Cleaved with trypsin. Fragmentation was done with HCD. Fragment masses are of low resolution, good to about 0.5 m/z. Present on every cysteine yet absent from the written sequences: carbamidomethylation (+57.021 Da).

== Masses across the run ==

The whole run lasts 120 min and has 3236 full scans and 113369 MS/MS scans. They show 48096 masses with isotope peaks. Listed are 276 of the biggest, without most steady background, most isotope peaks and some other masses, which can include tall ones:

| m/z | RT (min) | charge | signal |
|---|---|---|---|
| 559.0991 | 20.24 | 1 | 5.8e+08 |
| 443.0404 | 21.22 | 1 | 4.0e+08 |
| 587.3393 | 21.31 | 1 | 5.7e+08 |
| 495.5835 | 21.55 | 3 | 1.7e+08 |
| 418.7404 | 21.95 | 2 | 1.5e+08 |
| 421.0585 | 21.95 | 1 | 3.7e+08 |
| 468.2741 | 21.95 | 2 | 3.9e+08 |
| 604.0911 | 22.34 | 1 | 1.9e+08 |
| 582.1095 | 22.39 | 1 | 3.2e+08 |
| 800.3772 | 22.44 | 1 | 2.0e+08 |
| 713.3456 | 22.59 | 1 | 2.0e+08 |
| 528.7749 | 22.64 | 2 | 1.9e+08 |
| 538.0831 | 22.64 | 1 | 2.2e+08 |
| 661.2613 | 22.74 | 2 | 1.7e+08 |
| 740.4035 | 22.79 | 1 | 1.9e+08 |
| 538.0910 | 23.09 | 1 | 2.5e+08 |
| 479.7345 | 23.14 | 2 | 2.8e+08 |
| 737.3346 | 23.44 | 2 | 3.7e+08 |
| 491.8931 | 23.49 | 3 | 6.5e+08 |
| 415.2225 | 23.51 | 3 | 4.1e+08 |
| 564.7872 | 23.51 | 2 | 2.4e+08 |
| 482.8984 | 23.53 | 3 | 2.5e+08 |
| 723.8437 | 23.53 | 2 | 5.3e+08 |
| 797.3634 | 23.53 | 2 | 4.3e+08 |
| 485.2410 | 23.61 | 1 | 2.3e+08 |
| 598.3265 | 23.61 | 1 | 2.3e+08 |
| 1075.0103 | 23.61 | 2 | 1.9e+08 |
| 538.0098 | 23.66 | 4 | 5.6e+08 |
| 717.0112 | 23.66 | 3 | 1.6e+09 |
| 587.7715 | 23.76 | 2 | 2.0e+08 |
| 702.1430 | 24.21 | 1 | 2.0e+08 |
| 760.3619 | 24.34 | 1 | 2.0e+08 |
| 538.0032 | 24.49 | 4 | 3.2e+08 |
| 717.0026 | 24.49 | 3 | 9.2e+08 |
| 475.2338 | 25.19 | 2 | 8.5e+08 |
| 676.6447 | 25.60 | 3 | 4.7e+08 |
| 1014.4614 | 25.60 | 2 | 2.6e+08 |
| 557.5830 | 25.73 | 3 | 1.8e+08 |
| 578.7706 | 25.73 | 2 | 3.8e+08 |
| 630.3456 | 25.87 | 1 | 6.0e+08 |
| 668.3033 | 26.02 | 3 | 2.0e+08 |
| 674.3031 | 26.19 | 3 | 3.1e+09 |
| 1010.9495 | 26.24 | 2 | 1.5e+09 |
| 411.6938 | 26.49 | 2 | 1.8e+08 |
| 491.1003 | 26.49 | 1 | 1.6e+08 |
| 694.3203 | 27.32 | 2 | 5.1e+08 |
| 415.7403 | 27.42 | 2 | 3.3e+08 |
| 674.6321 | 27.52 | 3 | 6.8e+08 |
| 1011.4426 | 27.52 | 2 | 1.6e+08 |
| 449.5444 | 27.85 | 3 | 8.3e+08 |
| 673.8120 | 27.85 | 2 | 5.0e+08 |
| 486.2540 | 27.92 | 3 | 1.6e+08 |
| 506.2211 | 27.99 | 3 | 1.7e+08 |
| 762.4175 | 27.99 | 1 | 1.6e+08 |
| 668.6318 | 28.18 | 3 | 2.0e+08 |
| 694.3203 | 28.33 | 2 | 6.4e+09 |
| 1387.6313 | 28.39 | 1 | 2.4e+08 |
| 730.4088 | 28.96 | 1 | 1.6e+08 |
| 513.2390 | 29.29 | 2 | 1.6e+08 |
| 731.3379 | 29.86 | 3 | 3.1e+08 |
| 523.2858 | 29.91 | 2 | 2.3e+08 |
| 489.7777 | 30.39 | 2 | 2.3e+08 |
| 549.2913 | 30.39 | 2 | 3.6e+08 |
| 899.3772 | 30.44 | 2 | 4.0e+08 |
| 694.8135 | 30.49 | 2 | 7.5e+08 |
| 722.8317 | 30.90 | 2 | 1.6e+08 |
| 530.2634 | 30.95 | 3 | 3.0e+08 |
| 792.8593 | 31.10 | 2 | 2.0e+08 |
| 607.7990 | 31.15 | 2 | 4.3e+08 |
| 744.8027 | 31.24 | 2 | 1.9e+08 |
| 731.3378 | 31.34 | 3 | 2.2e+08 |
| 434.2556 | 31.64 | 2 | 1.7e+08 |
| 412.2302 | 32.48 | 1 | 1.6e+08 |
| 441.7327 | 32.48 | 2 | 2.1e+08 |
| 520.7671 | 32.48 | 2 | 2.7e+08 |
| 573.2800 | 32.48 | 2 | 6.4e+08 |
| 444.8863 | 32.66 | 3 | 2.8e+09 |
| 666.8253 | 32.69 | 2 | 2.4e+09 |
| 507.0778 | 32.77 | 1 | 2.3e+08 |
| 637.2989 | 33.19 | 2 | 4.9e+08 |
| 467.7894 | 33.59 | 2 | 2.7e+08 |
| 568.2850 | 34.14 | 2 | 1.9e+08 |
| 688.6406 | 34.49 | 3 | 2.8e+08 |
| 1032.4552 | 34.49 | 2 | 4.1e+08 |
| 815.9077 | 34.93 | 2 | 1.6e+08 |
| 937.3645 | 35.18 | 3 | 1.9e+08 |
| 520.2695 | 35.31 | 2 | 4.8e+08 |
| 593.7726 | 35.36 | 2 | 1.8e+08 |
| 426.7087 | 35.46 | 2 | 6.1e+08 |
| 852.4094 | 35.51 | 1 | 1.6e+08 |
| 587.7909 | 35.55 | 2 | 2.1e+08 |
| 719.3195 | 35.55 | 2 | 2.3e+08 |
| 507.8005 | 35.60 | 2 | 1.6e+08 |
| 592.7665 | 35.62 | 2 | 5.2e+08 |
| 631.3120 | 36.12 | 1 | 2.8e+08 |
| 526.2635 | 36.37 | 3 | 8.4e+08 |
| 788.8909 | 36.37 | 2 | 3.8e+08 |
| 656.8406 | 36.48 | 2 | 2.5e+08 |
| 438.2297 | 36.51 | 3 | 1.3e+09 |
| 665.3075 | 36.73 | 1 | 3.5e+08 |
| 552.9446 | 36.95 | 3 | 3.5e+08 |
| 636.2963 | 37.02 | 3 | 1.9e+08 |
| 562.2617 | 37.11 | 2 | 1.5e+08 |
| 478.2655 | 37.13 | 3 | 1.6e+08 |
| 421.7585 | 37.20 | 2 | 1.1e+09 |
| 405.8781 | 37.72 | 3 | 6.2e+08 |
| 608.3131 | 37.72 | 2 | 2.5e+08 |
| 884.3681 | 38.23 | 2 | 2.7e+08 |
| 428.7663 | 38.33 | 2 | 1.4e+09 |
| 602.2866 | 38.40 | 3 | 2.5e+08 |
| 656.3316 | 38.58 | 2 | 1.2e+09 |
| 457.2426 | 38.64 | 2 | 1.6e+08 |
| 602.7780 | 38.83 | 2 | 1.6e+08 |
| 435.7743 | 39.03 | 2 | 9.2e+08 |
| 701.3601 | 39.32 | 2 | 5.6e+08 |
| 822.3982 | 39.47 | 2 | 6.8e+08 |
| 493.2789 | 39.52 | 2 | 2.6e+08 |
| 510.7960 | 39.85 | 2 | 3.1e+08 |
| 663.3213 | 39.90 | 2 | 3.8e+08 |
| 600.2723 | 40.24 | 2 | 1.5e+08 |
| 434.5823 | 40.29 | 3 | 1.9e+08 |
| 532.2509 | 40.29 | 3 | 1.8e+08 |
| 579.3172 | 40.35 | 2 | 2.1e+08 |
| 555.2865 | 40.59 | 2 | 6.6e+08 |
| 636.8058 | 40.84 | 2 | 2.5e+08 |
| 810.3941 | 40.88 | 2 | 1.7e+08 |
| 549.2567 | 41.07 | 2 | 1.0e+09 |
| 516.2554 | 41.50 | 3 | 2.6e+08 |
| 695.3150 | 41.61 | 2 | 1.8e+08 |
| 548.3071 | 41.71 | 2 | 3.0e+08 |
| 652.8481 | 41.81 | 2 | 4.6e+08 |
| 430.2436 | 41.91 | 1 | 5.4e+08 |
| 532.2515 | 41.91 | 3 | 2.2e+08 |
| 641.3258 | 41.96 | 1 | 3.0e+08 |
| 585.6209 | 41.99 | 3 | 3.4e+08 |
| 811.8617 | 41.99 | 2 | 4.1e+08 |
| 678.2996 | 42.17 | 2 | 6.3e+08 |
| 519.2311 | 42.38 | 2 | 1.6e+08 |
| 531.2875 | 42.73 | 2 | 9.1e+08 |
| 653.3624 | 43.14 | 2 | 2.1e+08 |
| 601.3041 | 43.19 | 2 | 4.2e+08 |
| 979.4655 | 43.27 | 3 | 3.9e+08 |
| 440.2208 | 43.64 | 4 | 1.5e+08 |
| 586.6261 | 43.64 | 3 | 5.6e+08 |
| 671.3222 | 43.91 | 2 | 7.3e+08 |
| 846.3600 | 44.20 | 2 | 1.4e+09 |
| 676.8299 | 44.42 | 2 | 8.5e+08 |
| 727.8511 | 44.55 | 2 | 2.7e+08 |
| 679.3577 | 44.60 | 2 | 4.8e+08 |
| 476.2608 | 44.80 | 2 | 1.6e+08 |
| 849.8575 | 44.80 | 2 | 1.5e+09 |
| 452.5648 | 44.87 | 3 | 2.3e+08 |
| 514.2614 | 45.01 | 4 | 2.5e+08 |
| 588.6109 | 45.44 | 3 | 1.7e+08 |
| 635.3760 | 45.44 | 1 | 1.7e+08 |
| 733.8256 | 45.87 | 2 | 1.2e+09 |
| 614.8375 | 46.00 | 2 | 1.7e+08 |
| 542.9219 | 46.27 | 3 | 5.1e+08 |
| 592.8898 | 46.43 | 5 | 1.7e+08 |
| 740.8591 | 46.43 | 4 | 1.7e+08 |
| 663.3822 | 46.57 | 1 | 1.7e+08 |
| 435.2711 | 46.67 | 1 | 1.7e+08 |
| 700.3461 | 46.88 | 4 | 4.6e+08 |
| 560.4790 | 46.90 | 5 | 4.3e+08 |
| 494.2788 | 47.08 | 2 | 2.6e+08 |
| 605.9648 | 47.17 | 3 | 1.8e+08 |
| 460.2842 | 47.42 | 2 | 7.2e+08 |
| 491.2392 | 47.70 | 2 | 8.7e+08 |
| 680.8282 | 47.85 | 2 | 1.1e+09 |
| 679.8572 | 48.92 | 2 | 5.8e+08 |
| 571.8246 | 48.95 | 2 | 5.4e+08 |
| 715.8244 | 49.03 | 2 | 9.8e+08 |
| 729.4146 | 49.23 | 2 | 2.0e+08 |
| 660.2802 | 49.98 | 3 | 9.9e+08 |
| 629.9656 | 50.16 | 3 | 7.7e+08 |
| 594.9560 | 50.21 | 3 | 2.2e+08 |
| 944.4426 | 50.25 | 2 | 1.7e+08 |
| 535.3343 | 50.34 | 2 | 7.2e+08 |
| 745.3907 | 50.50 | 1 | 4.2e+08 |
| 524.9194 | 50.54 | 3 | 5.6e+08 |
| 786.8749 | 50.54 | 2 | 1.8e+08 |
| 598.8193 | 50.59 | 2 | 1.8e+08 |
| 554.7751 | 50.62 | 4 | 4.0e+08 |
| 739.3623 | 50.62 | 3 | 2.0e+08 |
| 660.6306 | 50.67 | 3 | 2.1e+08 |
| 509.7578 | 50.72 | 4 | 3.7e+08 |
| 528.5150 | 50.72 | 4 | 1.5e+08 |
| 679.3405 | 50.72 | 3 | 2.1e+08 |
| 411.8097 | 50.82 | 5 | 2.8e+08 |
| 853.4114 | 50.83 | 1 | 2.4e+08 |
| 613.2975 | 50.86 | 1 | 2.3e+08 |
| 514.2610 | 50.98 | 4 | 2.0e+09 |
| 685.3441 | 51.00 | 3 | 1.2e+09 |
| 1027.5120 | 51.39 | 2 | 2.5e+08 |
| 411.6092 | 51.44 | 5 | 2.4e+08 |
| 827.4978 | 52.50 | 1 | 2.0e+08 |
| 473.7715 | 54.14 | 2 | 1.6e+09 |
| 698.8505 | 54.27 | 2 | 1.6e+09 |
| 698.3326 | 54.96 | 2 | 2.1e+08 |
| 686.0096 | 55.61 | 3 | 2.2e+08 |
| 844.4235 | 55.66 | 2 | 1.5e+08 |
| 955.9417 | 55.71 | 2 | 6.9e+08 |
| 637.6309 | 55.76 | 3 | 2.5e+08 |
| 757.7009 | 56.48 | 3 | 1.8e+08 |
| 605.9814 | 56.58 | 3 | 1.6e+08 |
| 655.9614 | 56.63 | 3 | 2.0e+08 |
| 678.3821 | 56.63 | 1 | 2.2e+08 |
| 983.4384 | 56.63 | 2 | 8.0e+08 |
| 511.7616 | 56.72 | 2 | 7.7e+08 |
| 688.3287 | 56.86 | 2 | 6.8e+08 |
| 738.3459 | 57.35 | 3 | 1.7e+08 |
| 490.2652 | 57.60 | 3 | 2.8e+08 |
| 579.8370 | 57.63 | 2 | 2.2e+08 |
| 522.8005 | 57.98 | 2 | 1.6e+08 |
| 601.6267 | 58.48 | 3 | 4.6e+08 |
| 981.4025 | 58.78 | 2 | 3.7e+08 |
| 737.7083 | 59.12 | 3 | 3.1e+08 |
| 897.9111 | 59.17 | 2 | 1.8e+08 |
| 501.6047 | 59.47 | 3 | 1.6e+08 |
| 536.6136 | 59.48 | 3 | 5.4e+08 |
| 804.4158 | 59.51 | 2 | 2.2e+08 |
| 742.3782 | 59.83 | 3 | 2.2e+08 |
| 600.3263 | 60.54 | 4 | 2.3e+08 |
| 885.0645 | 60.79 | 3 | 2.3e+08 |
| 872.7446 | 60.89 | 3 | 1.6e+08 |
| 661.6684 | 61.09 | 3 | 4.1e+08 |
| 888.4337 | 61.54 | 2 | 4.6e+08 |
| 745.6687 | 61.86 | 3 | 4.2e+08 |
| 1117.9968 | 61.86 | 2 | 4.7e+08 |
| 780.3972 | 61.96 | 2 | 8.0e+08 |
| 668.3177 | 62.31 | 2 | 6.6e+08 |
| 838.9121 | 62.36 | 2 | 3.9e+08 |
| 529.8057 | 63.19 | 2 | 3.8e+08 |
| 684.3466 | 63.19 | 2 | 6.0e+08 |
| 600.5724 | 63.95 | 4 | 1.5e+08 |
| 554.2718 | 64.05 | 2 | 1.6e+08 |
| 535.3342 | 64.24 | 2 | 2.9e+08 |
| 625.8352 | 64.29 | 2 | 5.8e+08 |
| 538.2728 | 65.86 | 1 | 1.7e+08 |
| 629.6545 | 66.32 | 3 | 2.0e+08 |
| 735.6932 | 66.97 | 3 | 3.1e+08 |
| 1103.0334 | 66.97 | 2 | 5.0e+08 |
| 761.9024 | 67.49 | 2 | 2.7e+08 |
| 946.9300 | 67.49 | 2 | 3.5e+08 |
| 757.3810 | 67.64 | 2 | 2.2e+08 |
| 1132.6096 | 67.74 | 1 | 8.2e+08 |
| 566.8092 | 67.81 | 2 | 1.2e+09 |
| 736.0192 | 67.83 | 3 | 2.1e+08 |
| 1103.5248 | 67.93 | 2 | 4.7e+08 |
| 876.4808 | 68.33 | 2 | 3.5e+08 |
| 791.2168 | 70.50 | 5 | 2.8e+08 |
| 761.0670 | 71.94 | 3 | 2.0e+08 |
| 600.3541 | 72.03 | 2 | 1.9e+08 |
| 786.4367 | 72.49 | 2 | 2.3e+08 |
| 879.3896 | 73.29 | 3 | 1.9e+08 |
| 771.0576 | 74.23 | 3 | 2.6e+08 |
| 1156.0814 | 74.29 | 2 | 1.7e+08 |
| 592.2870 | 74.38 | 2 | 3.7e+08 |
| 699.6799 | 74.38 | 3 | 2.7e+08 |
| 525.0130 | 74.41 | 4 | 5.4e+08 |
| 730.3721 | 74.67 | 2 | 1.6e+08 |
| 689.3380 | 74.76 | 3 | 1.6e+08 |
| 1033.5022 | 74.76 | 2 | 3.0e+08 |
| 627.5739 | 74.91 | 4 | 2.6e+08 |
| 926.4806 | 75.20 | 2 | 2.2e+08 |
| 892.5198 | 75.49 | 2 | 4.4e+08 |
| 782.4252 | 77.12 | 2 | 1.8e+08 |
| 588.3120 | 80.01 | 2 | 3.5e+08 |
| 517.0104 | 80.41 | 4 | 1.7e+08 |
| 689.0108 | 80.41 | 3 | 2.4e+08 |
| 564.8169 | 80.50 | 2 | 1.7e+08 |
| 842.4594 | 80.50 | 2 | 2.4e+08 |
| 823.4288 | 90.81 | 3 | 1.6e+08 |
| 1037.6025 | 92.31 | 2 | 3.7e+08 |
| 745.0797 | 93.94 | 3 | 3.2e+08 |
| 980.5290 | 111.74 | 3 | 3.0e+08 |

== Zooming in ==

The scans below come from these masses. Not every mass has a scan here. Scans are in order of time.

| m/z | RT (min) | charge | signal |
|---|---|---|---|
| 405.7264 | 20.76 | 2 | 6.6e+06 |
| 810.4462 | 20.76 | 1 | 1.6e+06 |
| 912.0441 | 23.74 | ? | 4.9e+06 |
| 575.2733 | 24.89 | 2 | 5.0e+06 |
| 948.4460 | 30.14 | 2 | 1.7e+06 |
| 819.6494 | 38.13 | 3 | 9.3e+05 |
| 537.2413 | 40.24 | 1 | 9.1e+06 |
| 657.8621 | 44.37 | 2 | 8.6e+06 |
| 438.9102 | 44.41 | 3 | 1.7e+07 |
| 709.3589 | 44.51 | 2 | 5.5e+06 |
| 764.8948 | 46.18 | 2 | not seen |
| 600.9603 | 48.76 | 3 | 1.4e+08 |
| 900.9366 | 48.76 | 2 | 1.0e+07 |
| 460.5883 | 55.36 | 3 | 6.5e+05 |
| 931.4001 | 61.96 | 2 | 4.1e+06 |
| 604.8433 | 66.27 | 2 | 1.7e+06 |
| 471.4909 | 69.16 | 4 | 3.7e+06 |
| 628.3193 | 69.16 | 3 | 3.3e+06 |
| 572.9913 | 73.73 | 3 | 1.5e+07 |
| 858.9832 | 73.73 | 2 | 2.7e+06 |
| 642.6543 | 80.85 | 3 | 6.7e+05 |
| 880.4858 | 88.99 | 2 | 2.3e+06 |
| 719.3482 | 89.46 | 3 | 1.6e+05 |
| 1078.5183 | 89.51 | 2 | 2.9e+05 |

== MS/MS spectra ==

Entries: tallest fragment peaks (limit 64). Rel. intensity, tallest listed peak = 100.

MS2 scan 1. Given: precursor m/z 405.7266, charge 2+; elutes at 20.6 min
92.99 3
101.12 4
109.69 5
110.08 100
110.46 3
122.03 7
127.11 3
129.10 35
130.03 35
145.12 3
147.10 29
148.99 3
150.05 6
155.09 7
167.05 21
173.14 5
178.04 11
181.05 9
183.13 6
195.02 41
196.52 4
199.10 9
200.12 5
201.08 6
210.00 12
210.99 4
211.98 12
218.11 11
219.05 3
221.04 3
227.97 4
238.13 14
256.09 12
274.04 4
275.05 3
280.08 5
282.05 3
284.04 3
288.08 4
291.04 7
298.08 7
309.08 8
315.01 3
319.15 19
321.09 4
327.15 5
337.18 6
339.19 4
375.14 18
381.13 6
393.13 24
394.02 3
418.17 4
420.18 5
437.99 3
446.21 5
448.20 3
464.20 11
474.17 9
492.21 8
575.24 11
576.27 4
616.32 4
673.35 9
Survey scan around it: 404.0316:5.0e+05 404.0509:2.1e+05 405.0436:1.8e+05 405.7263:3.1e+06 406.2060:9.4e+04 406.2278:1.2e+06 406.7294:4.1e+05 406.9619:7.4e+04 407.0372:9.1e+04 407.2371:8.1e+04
Rank 1: HGPTVTAK (prob. 99%)
Explained peaks:
147.10	y1
218.11	y2
319.15	y3
418.17	y4
616.32	y6
673.35	y7
195.02	b2
393.13	b4
492.21	b5
129.10	y1-H2O
178.04	b2-NH3
274.04	b3-H2O
375.14	b4-H2O
474.17	b5-H2O
575.24	b6-H2O
167.05	a2
464.20	a5
394.02	b4 iso1
576.27	b6-H2O iso1

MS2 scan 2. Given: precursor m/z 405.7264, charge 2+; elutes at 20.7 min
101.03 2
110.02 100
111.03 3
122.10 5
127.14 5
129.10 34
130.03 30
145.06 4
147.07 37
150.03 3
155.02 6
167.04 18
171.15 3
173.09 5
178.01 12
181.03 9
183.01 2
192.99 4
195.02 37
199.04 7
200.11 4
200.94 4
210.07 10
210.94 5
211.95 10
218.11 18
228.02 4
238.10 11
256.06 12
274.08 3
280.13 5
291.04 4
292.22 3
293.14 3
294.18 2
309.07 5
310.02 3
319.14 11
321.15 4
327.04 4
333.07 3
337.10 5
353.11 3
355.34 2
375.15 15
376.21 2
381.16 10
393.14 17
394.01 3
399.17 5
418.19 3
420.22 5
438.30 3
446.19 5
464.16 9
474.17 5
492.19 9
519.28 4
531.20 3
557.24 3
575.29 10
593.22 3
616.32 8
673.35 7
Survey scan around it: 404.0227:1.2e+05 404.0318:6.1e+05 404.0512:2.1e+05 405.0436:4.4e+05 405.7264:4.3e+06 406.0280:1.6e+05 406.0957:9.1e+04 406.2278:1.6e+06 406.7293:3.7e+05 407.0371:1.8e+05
Same precursor as scan 1 and at about the same time. The peaks in common include scan 1's b4, b5, y1, y2, y3, y4, y6 and y7.
Rank 1: HGPTVTAK (prob. 99%)
Explained peaks:
147.07	y1
218.11	y2
319.14	y3
418.19	y4
210.07	y4(2+)
519.28	y5
616.32	y6
673.35	y7
195.02	b2
393.14	b4
492.19	b5
593.22	b6
129.10	y1-H2O
178.01	b2-NH3
274.08	b3-H2O
375.15	b4-H2O
474.17	b5-H2O
575.29	b6-H2O
167.04	a2
376.21	b4-H2O iso1
394.01	b4 iso1

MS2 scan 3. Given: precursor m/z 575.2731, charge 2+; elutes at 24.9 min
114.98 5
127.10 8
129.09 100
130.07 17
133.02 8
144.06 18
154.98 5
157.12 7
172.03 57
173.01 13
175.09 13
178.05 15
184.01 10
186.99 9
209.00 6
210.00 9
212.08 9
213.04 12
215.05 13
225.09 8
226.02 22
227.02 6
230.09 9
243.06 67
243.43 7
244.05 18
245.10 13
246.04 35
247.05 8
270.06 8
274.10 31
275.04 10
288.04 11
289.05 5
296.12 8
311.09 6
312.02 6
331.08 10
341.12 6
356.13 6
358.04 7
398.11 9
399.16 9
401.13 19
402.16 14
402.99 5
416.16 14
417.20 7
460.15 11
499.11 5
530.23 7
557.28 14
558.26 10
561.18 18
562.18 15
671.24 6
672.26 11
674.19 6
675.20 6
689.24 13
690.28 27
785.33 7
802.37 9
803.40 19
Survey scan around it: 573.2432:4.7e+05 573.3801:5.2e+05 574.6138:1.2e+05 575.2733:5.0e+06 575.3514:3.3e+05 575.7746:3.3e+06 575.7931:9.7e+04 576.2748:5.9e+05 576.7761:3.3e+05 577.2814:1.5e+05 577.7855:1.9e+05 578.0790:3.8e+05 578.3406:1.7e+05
Rank 1: EGSADETLATR (prob. 99%)
Explained peaks:
175.09	y1
561.18	y5
186.99	b2
274.10	b3
803.40	b8
157.12	y1-H2O
785.33	b8-H2O
246.04	a3
460.15	b5 or y4
672.26	b7-H2O or y6-H2O
690.28	b7 or y6

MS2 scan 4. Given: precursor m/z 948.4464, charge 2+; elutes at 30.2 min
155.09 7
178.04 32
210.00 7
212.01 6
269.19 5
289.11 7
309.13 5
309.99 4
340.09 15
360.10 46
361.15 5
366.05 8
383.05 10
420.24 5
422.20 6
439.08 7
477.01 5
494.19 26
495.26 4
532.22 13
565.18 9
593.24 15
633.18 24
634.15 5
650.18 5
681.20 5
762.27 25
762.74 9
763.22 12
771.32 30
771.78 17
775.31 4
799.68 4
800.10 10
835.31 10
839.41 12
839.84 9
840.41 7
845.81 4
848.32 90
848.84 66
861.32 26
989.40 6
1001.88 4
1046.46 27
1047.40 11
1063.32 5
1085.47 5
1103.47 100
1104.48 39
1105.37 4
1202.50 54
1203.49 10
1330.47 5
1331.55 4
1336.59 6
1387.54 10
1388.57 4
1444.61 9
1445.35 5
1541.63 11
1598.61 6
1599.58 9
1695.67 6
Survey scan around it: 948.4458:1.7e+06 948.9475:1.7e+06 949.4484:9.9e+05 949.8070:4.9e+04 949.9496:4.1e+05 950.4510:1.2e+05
Rank 1: EAPGPGGQVGGQVETGDAGGR (prob. 99%)
Explained peaks:
289.11	y3
360.10	y4
532.22	y6
633.18	y7
762.27	y8
861.32	y9
989.40	y10
1046.46	y11
1103.47	y12
1202.50	y13
1330.47	y14
1387.54	y15
1444.61	y16
1541.63	y17
771.32	y17(2+)
1598.61	y18
800.10	y18(2+)
1695.67	y19
848.32	y19(2+)
1085.47	y12-H2O
839.41	y19-H2O(2+)
775.31	b9-H2O
1336.59	a15
361.15	y4 iso1
634.15	y7 iso1
1047.40	y11 iso1
1104.48	y12 iso1
1203.49	y13 iso1
1331.55	y14 iso1
1388.57	y15 iso1

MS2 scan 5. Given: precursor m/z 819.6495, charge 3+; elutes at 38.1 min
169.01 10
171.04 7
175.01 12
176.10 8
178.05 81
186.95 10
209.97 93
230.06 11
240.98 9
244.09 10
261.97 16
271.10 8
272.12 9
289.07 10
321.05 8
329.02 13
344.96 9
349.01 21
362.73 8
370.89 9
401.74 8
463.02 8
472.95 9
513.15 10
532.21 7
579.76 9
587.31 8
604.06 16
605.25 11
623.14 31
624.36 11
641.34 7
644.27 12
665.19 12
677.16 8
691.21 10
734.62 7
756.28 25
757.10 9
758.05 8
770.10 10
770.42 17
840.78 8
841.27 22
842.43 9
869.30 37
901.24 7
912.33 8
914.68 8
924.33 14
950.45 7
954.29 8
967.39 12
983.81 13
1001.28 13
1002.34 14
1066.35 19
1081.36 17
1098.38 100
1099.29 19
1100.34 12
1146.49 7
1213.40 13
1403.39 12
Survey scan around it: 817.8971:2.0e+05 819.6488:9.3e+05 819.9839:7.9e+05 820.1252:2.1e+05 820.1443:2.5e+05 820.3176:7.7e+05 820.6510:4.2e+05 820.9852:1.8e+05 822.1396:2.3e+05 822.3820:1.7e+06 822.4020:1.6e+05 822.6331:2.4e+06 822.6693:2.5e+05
Rank 1: DSCKPPAPACCDPCAFCQCR (prob. 99%)
Explained peaks:
175.01	y1
623.14	y4
770.10	y5
841.27	y6
1001.28	y7
1098.38	y8
1213.40	y9
983.81	y16(2+)
756.28	b7
924.33	b9
1081.36	y8-NH3
344.96	b3-H2O
1066.35	b10-H2O
463.02	y3 or b9(2+)
757.10	b7 iso1
842.43	y6 iso1
1099.29	y8 iso1

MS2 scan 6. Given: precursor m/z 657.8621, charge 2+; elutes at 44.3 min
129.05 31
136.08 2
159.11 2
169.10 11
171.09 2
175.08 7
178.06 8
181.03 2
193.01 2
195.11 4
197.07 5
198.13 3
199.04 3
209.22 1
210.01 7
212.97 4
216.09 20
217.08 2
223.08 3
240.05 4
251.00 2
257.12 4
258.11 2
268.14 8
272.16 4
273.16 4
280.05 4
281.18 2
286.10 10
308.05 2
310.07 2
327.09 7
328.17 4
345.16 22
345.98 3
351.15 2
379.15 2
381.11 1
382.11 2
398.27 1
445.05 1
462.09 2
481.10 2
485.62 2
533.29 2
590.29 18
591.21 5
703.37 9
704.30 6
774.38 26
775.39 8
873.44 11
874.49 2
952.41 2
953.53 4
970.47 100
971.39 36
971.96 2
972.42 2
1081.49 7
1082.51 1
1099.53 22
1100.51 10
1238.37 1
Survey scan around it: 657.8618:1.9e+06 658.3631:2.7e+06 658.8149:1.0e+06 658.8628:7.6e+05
Rank 1: SKEPVALGAWTR (prob. 99%)
Explained peaks:
175.08	y1
533.29	y4
590.29	y5
703.37	y6
774.38	y7
873.44	y8
970.47	y9
1099.53	y10
216.09	b2
345.16	b3
953.53	y9-NH3
1081.49	y10-H2O
327.09	b3-H2O
159.11	imm(W)
591.21	y5 iso1
775.39	y7 iso1
874.49	y8 iso1
971.39	y9 iso1
1100.51	y10 iso1

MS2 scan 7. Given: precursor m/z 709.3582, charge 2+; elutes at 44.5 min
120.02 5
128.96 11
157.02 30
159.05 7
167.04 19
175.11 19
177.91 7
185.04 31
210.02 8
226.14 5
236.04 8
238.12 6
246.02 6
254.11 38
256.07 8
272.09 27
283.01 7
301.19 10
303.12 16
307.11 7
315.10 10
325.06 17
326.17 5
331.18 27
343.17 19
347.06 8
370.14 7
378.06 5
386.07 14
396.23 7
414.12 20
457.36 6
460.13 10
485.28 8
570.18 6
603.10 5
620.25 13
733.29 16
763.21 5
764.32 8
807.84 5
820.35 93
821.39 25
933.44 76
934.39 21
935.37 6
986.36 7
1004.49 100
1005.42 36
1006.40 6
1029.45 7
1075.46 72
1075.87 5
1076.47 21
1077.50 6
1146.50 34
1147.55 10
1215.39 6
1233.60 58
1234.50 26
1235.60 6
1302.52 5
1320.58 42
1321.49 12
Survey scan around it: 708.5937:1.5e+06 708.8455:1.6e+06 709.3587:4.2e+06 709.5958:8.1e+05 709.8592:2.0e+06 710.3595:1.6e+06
Rank 1: PSSAAALSLCEGVR (prob. 99%)
Explained peaks:
175.11	y1
331.18	y3
460.13	y4
620.25	y5
733.29	y6
820.35	y7
933.44	y8
1004.49	y9
1075.46	y10
1146.50	y11
1233.60	y12
1320.58	y13
185.04	b2
272.09	b3
343.17	b4
414.12	b5
485.28	b6
256.07	y2-H2O
1302.52	y13-H2O
167.04	b2-H2O
254.11	b3-H2O
325.06	b4-H2O
396.23	b5-H2O
315.10	a4
386.07	a5
157.02	a2 or y1-H2O
821.39	y7 iso1
934.39	y8 iso1
1005.42	y9 iso1
1147.55	y11 iso1
1234.50	y12 iso1
1321.49	y13 iso1

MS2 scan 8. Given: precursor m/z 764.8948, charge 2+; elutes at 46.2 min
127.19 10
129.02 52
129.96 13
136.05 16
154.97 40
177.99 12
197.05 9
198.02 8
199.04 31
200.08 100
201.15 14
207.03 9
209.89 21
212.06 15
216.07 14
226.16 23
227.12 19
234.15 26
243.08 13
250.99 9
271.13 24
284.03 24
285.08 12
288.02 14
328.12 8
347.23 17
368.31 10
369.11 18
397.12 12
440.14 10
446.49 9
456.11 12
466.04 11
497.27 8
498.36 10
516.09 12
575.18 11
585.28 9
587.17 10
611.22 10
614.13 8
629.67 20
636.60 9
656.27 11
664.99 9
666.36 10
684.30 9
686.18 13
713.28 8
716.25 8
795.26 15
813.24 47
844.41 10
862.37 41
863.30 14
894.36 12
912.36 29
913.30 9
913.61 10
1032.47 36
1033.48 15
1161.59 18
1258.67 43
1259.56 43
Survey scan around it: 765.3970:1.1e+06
Rank 1: GAAAPEGLSEAEVISK (prob. 99%)
Explained peaks:
234.15	y2
347.23	y3
862.37	y8
1032.47	y10
1161.59	y11
1258.67	y12
129.02	b2
200.08	b3
271.13	b4
368.31	b5
497.27	b6
216.07	y2-H2O
844.41	y8-H2O
243.08	a4
863.30	y8 iso1
1033.48	y10 iso1

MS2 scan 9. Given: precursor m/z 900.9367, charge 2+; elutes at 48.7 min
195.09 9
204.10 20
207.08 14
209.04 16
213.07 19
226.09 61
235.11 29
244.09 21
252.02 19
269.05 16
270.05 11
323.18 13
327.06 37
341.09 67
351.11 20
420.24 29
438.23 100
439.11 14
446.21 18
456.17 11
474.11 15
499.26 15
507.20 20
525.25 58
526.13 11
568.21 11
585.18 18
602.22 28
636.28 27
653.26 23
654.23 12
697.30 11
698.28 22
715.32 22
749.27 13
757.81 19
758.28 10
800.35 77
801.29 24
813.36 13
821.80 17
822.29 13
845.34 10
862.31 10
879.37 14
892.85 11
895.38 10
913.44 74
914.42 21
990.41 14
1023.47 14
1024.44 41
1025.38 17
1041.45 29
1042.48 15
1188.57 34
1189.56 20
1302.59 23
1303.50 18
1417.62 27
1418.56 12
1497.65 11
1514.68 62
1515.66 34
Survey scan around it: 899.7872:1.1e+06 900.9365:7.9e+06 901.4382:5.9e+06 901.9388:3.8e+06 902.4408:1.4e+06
Rank 1: [Carbamyl]-DKPDNFQLFQSPHGK (prob. 90%)
Explained peaks:
204.10	y2
341.09	y3
438.23	y4
525.25	y5
653.26	y6
800.35	y7
913.44	y8
1041.45	y9
1188.57	y10
1302.59	y11
1417.62	y12
1514.68	y13
757.81	y13(2+)
821.80	y14(2+)
499.26	b4
323.18	y3-H2O
420.24	y4-H2O
507.20	y5-H2O
636.28	y6-NH3
895.38	y8-H2O
1023.47	y9-H2O
1024.44	y9-NH3
1497.65	y13-NH3
269.05	b2-H2O
585.18	a5
439.11	y4 iso1
526.13	y5 iso1
654.23	y6 iso1
801.29	y7 iso1
914.42	y8 iso1
1025.38	y9-NH3 iso1
1042.48	y9 iso1
1189.56	y10 iso1
1303.50	y11 iso1
1418.56	y12 iso1
1515.66	y13 iso1

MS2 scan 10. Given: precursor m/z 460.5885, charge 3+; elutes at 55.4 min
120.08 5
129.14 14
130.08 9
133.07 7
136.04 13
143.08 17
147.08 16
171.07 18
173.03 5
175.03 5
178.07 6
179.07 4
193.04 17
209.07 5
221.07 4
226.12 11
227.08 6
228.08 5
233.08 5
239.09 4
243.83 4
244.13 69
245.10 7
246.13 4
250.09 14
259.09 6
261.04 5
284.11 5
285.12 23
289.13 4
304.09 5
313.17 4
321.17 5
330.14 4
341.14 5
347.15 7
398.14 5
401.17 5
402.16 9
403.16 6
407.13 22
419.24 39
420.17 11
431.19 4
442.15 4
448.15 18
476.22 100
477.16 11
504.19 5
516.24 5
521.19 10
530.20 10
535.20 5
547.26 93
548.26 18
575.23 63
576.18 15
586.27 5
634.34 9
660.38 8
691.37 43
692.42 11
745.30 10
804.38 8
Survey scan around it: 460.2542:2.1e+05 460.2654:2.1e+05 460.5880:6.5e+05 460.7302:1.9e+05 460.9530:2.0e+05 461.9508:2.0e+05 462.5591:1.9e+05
Rank 1: RFDGVLGLNYPK isolated at M+1 (prob. 99%)
Explained peaks:
147.08	y1
244.13	y2
407.13	y3
521.19	y4
634.34	y5
691.37	y6
804.38	y7
304.09	b2
419.24	b3
476.22	b4
575.23	b5
745.30	b7
226.12	y2-H2O
504.19	y4-NH3
401.17	b3-H2O
402.16	b3-NH3
547.26	a5
129.14	a1 or y1-H2O
120.08	imm(F)
136.04	imm(Y)
420.17	b3 iso1
477.16	b4 iso1
576.18	b5 iso1
692.42	y6 iso1

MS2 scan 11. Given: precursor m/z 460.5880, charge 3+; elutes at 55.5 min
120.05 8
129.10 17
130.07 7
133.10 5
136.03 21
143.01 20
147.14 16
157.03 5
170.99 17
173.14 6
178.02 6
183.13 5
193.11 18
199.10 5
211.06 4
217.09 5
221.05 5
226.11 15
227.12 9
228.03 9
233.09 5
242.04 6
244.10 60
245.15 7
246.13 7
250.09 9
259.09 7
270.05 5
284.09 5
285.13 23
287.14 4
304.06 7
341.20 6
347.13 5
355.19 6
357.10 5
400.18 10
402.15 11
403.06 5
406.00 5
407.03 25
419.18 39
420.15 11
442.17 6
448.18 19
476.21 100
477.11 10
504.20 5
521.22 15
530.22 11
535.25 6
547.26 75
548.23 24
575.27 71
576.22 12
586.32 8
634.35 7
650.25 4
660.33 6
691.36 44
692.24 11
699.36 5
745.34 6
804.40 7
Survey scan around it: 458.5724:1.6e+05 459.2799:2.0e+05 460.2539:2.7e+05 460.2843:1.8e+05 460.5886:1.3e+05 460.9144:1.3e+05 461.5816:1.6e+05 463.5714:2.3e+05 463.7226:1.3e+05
Rank 1: RFDGVLGLNYPK isolated at M+1 (prob. 99%)
Explained peaks:
147.14	y1
244.10	y2
521.22	y4
634.35	y5
691.36	y6
804.40	y7
304.06	b2
419.18	b3
476.21	b4
575.27	b5
745.34	b7
226.11	y2-H2O
504.20	y4-NH3
287.14	b2-NH3
402.15	b3-NH3
448.18	a4
547.26	a5
129.10	a1 or y1-H2O
120.05	imm(F)
136.03	imm(Y)
420.15	b3 iso1
477.11	b4 iso1
576.22	b5 iso1
692.24	y6 iso1

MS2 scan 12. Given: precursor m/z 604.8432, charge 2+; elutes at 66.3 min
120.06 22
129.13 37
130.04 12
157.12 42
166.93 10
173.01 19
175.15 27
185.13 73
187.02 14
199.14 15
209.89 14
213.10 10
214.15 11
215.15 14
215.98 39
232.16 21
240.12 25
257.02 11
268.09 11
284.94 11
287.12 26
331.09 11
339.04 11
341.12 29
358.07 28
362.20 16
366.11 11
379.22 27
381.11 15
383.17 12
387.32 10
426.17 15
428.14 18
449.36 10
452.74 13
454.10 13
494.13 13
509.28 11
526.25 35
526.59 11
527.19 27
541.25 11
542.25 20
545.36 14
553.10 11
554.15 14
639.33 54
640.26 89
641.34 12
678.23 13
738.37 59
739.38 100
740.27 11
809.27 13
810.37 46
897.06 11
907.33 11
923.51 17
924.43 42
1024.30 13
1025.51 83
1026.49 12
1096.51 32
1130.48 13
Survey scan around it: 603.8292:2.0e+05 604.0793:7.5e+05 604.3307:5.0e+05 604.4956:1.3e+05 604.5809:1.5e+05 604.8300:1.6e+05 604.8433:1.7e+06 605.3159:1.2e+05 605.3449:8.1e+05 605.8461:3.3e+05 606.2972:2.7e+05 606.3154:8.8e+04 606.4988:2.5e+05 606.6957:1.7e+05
Rank 1: IATNAVLFFGR (prob. 99%)
Explained peaks:
175.15	y1
232.16	y2
379.22	y3
526.25	y4
639.33	y5
738.37	y6
923.51	y8
185.13	b2
214.15	y2-H2O
215.15	y2-NH3
362.20	y3-NH3
509.28	y4-NH3
268.09	b3-H2O
383.17	b4-NH3
157.12	a2 or y1-H2O
120.06	imm(F)

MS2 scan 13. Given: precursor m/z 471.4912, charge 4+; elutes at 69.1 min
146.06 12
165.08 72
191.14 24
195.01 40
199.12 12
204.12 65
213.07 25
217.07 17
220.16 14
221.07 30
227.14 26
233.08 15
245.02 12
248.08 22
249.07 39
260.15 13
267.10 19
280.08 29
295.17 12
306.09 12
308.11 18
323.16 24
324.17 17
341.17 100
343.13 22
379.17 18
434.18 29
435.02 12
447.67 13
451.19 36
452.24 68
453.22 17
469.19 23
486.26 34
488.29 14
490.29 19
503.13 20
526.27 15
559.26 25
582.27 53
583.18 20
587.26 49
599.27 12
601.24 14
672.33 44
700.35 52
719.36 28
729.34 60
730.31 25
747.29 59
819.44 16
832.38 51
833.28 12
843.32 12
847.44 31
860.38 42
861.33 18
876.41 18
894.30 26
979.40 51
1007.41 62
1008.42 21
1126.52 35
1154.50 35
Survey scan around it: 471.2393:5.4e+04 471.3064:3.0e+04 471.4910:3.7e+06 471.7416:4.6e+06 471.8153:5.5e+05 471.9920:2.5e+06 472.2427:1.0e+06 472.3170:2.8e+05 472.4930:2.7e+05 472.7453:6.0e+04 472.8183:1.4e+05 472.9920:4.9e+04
Rank 1: FCADRPFLFFIQHGK (prob. 99%)
Explained peaks:
204.12	y2
341.17	y3
469.19	y4
582.27	y5
729.34	y6
876.41	y7
308.11	b2
379.17	b3
747.29	b6
894.30	b7
447.67	b7(2+)
1007.41	b8
1154.50	b9
323.16	y3-H2O
451.19	y4-H2O
280.08	a2
583.18	y5 iso1
1008.42	b8 iso1

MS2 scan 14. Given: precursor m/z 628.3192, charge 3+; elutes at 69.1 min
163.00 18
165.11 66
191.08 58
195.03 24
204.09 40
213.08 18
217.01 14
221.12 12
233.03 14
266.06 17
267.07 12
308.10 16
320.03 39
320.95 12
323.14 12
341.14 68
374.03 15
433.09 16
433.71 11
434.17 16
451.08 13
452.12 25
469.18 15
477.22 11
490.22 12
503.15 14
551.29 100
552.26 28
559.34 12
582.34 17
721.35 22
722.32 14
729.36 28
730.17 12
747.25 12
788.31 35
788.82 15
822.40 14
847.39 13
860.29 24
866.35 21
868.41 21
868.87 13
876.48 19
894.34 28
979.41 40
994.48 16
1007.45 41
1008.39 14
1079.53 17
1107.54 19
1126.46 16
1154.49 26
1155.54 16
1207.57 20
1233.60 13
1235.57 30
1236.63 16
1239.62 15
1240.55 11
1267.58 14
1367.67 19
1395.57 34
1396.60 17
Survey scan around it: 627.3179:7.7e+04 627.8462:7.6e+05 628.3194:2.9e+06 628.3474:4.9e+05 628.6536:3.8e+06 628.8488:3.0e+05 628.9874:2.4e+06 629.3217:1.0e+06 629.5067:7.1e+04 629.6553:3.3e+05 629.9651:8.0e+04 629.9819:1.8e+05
The same neutral mass as scan 13, in a different charge state and at about the same time. Shared peaks include that scan's b8, b9, y2, y3, y4, y5, y6 and y7.
Rank 1: FCADRPFLFFIQHGK (prob. 99%)
Explained peaks:
204.09	y2
341.14	y3
469.18	y4
582.34	y5
729.36	y6
876.48	y7
1233.60	y10
788.31	y13(2+)
868.41	y14(2+)
308.10	b2
747.25	b6
894.34	b7
1007.45	b8
1154.49	b9
323.14	y3-H2O
730.17	y6 iso1
1008.39	b8 iso1
1155.54	b9 iso1

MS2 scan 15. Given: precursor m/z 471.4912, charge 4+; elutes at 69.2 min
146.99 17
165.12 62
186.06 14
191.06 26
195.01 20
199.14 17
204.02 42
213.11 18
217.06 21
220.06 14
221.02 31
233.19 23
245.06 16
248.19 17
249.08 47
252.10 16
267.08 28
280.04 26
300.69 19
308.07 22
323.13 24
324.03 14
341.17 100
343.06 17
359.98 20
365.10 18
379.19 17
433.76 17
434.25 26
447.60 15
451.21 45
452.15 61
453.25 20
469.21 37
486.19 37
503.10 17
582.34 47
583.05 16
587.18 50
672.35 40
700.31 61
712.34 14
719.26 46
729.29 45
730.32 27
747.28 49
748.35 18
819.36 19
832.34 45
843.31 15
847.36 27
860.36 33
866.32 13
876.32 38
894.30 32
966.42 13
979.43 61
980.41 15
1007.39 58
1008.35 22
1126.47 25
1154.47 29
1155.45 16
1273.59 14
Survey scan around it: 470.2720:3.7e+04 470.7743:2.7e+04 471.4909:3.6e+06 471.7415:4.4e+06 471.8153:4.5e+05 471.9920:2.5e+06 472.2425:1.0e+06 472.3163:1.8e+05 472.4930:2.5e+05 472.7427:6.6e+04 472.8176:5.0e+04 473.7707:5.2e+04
The same precursor as scan 13 and at about the same time. Shared peaks include scan 13's b8, b9, y2, y3, y4, y5, y6 and y7.
Rank 1: FCADRPFLFFIQHGK (prob. 99%)
Explained peaks:
146.99	y1
204.02	y2
341.17	y3
469.21	y4
582.34	y5
729.29	y6
876.32	y7
308.07	b2
379.19	b3
747.28	b6
894.30	b7
447.60	b7(2+)
1007.39	b8
1154.47	b9
186.06	y2-H2O
323.13	y3-H2O
451.21	y4-H2O
452.15	y4-NH3
712.34	y6-NH3
280.04	a2
365.10	y6(2+) or b6-H2O(2+)
453.25	y4-NH3 iso1
730.32	y6 iso1
748.35	b6 iso1
1008.35	b8 iso1
1155.45	b9 iso1

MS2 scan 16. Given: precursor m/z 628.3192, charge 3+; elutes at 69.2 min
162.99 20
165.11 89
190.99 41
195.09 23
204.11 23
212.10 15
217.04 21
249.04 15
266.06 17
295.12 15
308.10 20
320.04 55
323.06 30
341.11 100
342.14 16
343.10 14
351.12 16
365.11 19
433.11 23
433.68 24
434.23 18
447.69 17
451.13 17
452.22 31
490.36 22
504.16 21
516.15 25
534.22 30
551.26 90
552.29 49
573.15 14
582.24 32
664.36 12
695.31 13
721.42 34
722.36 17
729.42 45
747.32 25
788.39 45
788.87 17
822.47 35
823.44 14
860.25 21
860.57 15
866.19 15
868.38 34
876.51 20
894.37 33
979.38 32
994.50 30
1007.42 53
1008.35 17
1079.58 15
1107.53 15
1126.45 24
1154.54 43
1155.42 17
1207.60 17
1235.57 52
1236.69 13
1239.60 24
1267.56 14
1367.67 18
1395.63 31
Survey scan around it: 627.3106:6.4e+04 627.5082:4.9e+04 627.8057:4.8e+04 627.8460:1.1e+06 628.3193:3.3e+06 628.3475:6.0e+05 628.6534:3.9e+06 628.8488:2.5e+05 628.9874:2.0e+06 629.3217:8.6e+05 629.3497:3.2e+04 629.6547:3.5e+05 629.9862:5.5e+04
The same precursor as scan 14 and at about the same time. Recurring here: scan 14's b9, y2, y3, y5, y6, y7, y13(2+) and y14(2+).
Rank 1: FCADRPFLFFIQHGK (prob. 99%)
Explained peaks:
204.11	y2
341.11	y3
582.24	y5
729.42	y6
876.51	y7
695.31	y11(2+)
788.39	y13(2+)
868.38	y14(2+)
308.10	b2
747.32	b6
894.37	b7
447.69	b7(2+)
1007.42	b8
504.16	b8(2+)
1154.54	b9
451.13	y4-H2O
452.22	y4-NH3
351.12	a3
365.11	y6(2+) or b6-H2O(2+)
1008.35	b8 iso1
1155.42	b9 iso1

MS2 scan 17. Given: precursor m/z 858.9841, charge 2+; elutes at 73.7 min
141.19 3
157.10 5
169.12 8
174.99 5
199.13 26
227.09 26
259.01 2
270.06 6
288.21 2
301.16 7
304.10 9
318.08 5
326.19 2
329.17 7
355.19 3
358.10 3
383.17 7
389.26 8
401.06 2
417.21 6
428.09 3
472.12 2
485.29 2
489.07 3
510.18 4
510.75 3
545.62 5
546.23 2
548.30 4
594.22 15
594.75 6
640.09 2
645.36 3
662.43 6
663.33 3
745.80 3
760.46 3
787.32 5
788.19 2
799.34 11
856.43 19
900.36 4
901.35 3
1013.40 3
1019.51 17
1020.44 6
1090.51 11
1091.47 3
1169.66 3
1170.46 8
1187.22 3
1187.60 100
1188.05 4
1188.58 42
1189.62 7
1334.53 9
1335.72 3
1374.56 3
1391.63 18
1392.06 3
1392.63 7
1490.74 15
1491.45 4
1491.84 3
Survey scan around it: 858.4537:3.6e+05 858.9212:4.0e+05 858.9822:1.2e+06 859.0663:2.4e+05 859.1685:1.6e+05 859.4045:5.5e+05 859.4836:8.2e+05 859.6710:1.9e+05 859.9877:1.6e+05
Rank 1: LIVGFPAYGHNFILR (prob. 99%)
Explained peaks:
174.99	y1
288.21	y2
548.30	y4
662.43	y5
799.34	y6
856.43	y7
1019.51	y8
510.18	y8(2+)
1090.51	y9
1187.60	y10
594.22	y10(2+)
1334.53	y11
1391.63	y12
1490.74	y13
745.80	y13(2+)
227.09	b2
326.19	b3
157.10	y1-H2O
270.06	y2-H2O
645.36	y5-NH3
1170.46	y10-NH3
1374.56	y12-NH3
900.36	b9-H2O
199.13	a2
355.19	a4
901.35	b9-H2O iso1
1020.44	y8 iso1
1091.47	y9 iso1
1335.72	y11 iso1

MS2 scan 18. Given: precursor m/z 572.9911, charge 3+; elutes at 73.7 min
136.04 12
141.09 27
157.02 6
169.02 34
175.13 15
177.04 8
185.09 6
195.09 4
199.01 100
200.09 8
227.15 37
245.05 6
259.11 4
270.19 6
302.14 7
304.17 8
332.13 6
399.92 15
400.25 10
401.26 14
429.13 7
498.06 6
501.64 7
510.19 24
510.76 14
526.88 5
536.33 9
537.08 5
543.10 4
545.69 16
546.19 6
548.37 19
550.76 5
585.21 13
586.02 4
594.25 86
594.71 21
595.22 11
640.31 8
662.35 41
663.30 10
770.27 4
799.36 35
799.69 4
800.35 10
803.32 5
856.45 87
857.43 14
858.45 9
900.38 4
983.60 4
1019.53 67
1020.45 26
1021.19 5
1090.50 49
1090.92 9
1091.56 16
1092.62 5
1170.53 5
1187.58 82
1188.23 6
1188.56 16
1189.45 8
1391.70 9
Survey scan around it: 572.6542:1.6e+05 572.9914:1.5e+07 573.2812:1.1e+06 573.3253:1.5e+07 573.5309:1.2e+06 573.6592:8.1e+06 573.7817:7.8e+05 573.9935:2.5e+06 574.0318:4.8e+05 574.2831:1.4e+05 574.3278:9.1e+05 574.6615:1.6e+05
Same neutral mass as scan 17, at another charge and at about the same time. The peaks in common include scan 17's y6, y7, y8, y8(2+), y9, y10, y10(2+) and y12.
Rank 1: LIVGFPAYGHNFILR (prob. 99%)
Explained peaks:
175.13	y1
401.26	y3
548.37	y4
662.35	y5
799.36	y6
400.25	y6(2+)
856.45	y7
1019.53	y8
510.19	y8(2+)
1090.50	y9
545.69	y9(2+)
1187.58	y10
594.25	y10(2+)
1391.70	y12
227.15	b2
585.21	b11(2+)
157.02	y1-H2O
270.19	y2-H2O
1170.53	y10-NH3
900.38	b9-H2O
199.01	a2
136.04	imm(Y)
663.30	y5 iso1
857.43	y7 iso1
1020.45	y8 iso1

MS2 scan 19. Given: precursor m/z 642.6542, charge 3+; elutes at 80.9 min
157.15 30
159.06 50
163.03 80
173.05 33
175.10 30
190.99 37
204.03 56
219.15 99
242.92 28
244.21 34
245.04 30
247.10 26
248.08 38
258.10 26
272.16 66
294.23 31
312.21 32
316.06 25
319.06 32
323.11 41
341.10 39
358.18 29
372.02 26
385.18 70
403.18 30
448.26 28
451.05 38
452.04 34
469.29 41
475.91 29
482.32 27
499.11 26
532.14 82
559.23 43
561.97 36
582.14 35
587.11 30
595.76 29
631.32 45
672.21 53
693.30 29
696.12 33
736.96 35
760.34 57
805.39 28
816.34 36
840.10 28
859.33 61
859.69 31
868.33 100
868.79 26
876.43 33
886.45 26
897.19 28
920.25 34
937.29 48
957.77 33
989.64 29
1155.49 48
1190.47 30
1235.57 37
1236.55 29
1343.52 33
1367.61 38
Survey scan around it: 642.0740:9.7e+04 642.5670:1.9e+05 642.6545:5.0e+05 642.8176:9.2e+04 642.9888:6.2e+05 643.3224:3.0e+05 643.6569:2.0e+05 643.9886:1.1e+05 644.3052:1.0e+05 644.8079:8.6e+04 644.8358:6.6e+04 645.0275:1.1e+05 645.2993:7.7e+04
Compared with scan 14, this peptide measures about 43.00 Da heavier. Recurring here: that scan's y2, y3, y5, y7 and y14(2+). Shifted by that mass: scan 14's b7 to 937.29.
Rank 1: [Carbamyl]-FCADRPFLFFIQHGK (prob. 90%)
Explained peaks:
204.03	y2
341.10	y3
582.14	y5
876.43	y7
989.64	y8
868.33	y14(2+)
190.99	b1
693.30	b5
937.29	b7
163.03	a1
323.11	y3-H2O or a2
469.29	b7(2+) or y4

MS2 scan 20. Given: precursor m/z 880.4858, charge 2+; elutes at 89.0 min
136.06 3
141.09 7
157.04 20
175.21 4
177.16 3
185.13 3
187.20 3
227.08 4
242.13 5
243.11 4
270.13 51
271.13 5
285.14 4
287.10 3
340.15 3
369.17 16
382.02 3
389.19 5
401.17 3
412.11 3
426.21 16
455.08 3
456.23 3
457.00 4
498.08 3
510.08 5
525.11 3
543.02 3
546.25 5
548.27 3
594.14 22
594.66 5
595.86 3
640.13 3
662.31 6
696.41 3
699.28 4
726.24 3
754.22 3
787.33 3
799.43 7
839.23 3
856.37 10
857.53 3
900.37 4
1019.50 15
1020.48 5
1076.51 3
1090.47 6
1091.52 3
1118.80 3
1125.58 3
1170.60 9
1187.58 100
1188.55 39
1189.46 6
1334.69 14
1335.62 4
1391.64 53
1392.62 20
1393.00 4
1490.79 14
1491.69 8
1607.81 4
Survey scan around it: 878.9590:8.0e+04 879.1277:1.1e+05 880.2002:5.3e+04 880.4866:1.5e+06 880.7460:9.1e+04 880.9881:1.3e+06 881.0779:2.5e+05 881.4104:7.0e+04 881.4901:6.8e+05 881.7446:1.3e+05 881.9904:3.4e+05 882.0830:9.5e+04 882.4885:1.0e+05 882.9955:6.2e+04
Against scan 17, the neutral mass is about 43.00 Da heavier. The peaks in common include scan 17's y7, y8, y9, y10, y10(2+), y11, y12 and y13. Shifted by that mass: that scan's b2 to 270.13, b3 to 369.17.
Rank 1: [Carbamyl]-LIVGFPAYGHNFILR (prob. 90%)
Explained peaks:
175.21	y1
401.17	y3
548.27	y4
662.31	y5
799.43	y6
856.37	y7
1019.50	y8
1090.47	y9
1187.58	y10
594.14	y10(2+)
1334.69	y11
1391.64	y12
696.41	y12(2+)
1490.79	y13
157.04	b1
270.13	b2
369.17	b3
426.21	b4
1170.60	y10-NH3
242.13	a2
136.06	imm(Y)
857.53	y7 iso1
1020.48	y8 iso1
1091.52	y9 iso1
1188.55	y10 iso1
1335.62	y11 iso1
1392.62	y12 iso1
1491.69	y13 iso1

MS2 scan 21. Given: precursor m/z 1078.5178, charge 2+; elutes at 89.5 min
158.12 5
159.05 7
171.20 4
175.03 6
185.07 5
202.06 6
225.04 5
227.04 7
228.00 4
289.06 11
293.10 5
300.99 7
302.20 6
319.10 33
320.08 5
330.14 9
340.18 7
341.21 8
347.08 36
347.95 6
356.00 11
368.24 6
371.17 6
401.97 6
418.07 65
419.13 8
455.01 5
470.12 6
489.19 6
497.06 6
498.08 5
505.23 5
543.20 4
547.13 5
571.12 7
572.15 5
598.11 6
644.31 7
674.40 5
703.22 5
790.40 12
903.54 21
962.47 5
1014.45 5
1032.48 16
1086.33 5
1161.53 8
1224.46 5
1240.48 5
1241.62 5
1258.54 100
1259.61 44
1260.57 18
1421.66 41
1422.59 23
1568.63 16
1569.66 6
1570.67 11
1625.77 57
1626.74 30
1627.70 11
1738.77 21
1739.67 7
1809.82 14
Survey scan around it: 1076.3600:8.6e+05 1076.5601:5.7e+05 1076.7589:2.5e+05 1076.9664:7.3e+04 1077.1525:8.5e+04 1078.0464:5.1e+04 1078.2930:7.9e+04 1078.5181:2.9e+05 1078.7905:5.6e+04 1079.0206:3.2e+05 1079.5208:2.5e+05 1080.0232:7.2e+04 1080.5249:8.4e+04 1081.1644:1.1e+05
Rank 1: CWALGFYPEEISLTWQR (prob. 99%)
Explained peaks:
175.03	y1
489.19	y3
703.22	y5
790.40	y6
903.54	y7
1032.48	y8
1161.53	y9
1258.54	y10
1421.66	y11
1568.63	y12
1625.77	y13
1738.77	y14
1809.82	y15
347.08	b2
418.07	b3
158.12	y1-NH3
1014.45	y8-H2O
1240.48	y10-H2O
1241.62	y10-NH3
319.10	a2
159.05	imm(W)
419.13	b3 iso1
1259.61	y10 iso1
1422.59	y11 iso1
1569.66	y12 iso1
1626.74	y13 iso1
1739.67	y14 iso1

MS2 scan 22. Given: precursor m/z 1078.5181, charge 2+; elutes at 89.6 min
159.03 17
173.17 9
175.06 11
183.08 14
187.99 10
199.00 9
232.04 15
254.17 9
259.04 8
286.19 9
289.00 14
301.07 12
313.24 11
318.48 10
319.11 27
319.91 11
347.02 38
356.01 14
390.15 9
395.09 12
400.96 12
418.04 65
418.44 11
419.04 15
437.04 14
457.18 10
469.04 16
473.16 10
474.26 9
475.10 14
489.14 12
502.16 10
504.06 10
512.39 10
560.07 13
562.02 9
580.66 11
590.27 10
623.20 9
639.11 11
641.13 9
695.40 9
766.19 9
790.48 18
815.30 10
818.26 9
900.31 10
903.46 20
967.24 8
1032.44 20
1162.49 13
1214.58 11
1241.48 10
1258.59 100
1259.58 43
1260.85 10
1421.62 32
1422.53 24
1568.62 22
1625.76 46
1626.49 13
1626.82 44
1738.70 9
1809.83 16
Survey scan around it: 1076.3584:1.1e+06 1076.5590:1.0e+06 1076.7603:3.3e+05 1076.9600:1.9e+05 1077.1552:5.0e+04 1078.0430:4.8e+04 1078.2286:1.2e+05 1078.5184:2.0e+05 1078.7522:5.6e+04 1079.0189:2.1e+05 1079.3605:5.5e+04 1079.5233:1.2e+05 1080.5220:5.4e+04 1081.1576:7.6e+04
The same precursor as scan 21 and at about the same time. The peaks in common include scan 21's y7, y8, y10, y11, y12, y13, y14 and y15.
Rank 1: CWALGFYPEEISLTWQR (prob. 99%)
Explained peaks:
175.06	y1
489.14	y3
590.27	y4
790.48	y6
903.46	y7
1032.44	y8
1258.59	y10
1421.62	y11
1568.62	y12
1625.76	y13
1738.70	y14
1809.83	y15
347.02	b2
418.04	b3
319.11	a2
390.15	a3
159.03	imm(W)
1259.58	y10 iso1
1422.53	y11 iso1

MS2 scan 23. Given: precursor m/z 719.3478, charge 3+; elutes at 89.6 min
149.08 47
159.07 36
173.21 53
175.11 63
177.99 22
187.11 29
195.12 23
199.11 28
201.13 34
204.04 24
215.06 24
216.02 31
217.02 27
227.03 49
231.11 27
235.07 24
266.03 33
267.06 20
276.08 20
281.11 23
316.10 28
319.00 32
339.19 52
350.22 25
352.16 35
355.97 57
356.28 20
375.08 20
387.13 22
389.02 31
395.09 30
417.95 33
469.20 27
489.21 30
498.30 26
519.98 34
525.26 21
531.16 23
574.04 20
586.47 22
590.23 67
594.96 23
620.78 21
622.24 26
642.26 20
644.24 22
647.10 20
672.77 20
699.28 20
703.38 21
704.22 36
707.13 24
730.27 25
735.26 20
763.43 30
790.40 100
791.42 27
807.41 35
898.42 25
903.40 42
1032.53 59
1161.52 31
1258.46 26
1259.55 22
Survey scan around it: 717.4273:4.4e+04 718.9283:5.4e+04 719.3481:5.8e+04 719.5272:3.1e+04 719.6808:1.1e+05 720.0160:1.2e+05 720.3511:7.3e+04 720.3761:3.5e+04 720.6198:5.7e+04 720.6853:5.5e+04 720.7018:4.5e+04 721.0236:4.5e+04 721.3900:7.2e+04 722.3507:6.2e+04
Same neutral mass as scan 22, in a different charge state and at about the same time. Recurring here: that scan's b3, y1, y3, y4, y6, y7, y8 and y10.
Rank 1: CWALGFYPEEISLTWQR (prob. 99%)
Explained peaks:
175.11	y1
489.21	y3
590.23	y4
703.38	y5
352.16	y5(2+)
790.40	y6
903.40	y7
1032.53	y8
1161.52	y9
1258.46	y10
417.95	b3
531.16	b4
735.26	b6
898.42	b7
498.30	b8(2+)
620.78	y10-H2O(2+)
319.00	a2
159.07	imm(W)
791.42	y6 iso1
1259.55	y10 iso1

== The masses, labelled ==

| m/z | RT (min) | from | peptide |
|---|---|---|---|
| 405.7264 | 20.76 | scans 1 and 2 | HGPTVTAK |
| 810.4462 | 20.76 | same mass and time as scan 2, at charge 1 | HGPTVTAK |
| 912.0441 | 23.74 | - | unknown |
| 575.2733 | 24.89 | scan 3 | EGSADETLATR |
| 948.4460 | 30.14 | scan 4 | EAPGPGGQVGGQVETGDAGGR |
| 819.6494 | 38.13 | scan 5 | DSCKPPAPACCDPCAFCQCR |
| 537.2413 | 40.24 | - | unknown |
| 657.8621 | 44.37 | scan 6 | SKEPVALGAWTR |
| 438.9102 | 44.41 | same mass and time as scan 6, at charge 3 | SKEPVALGAWTR |
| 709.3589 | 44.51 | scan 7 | PSSAAALSLCEGVR |
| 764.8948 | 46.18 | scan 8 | GAAAPEGLSEAEVISK |
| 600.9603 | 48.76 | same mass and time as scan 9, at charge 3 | [Carbamyl]-DKPDNFQLFQSPHGK |
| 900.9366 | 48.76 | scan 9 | [Carbamyl]-DKPDNFQLFQSPHGK |
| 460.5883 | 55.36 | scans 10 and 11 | RFDGVLGLNYPK isolated at M+1 |
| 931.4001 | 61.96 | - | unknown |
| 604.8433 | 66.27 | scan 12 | IATNAVLFFGR |
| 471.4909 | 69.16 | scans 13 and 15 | FCADRPFLFFIQHGK |
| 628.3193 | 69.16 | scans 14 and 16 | FCADRPFLFFIQHGK |
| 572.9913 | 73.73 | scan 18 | LIVGFPAYGHNFILR |
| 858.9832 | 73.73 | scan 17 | LIVGFPAYGHNFILR |
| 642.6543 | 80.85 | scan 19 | [Carbamyl]-FCADRPFLFFIQHGK |
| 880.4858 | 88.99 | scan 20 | [Carbamyl]-LIVGFPAYGHNFILR |
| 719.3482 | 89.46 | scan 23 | CWALGFYPEEISLTWQR |
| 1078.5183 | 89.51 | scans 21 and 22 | CWALGFYPEEISLTWQR |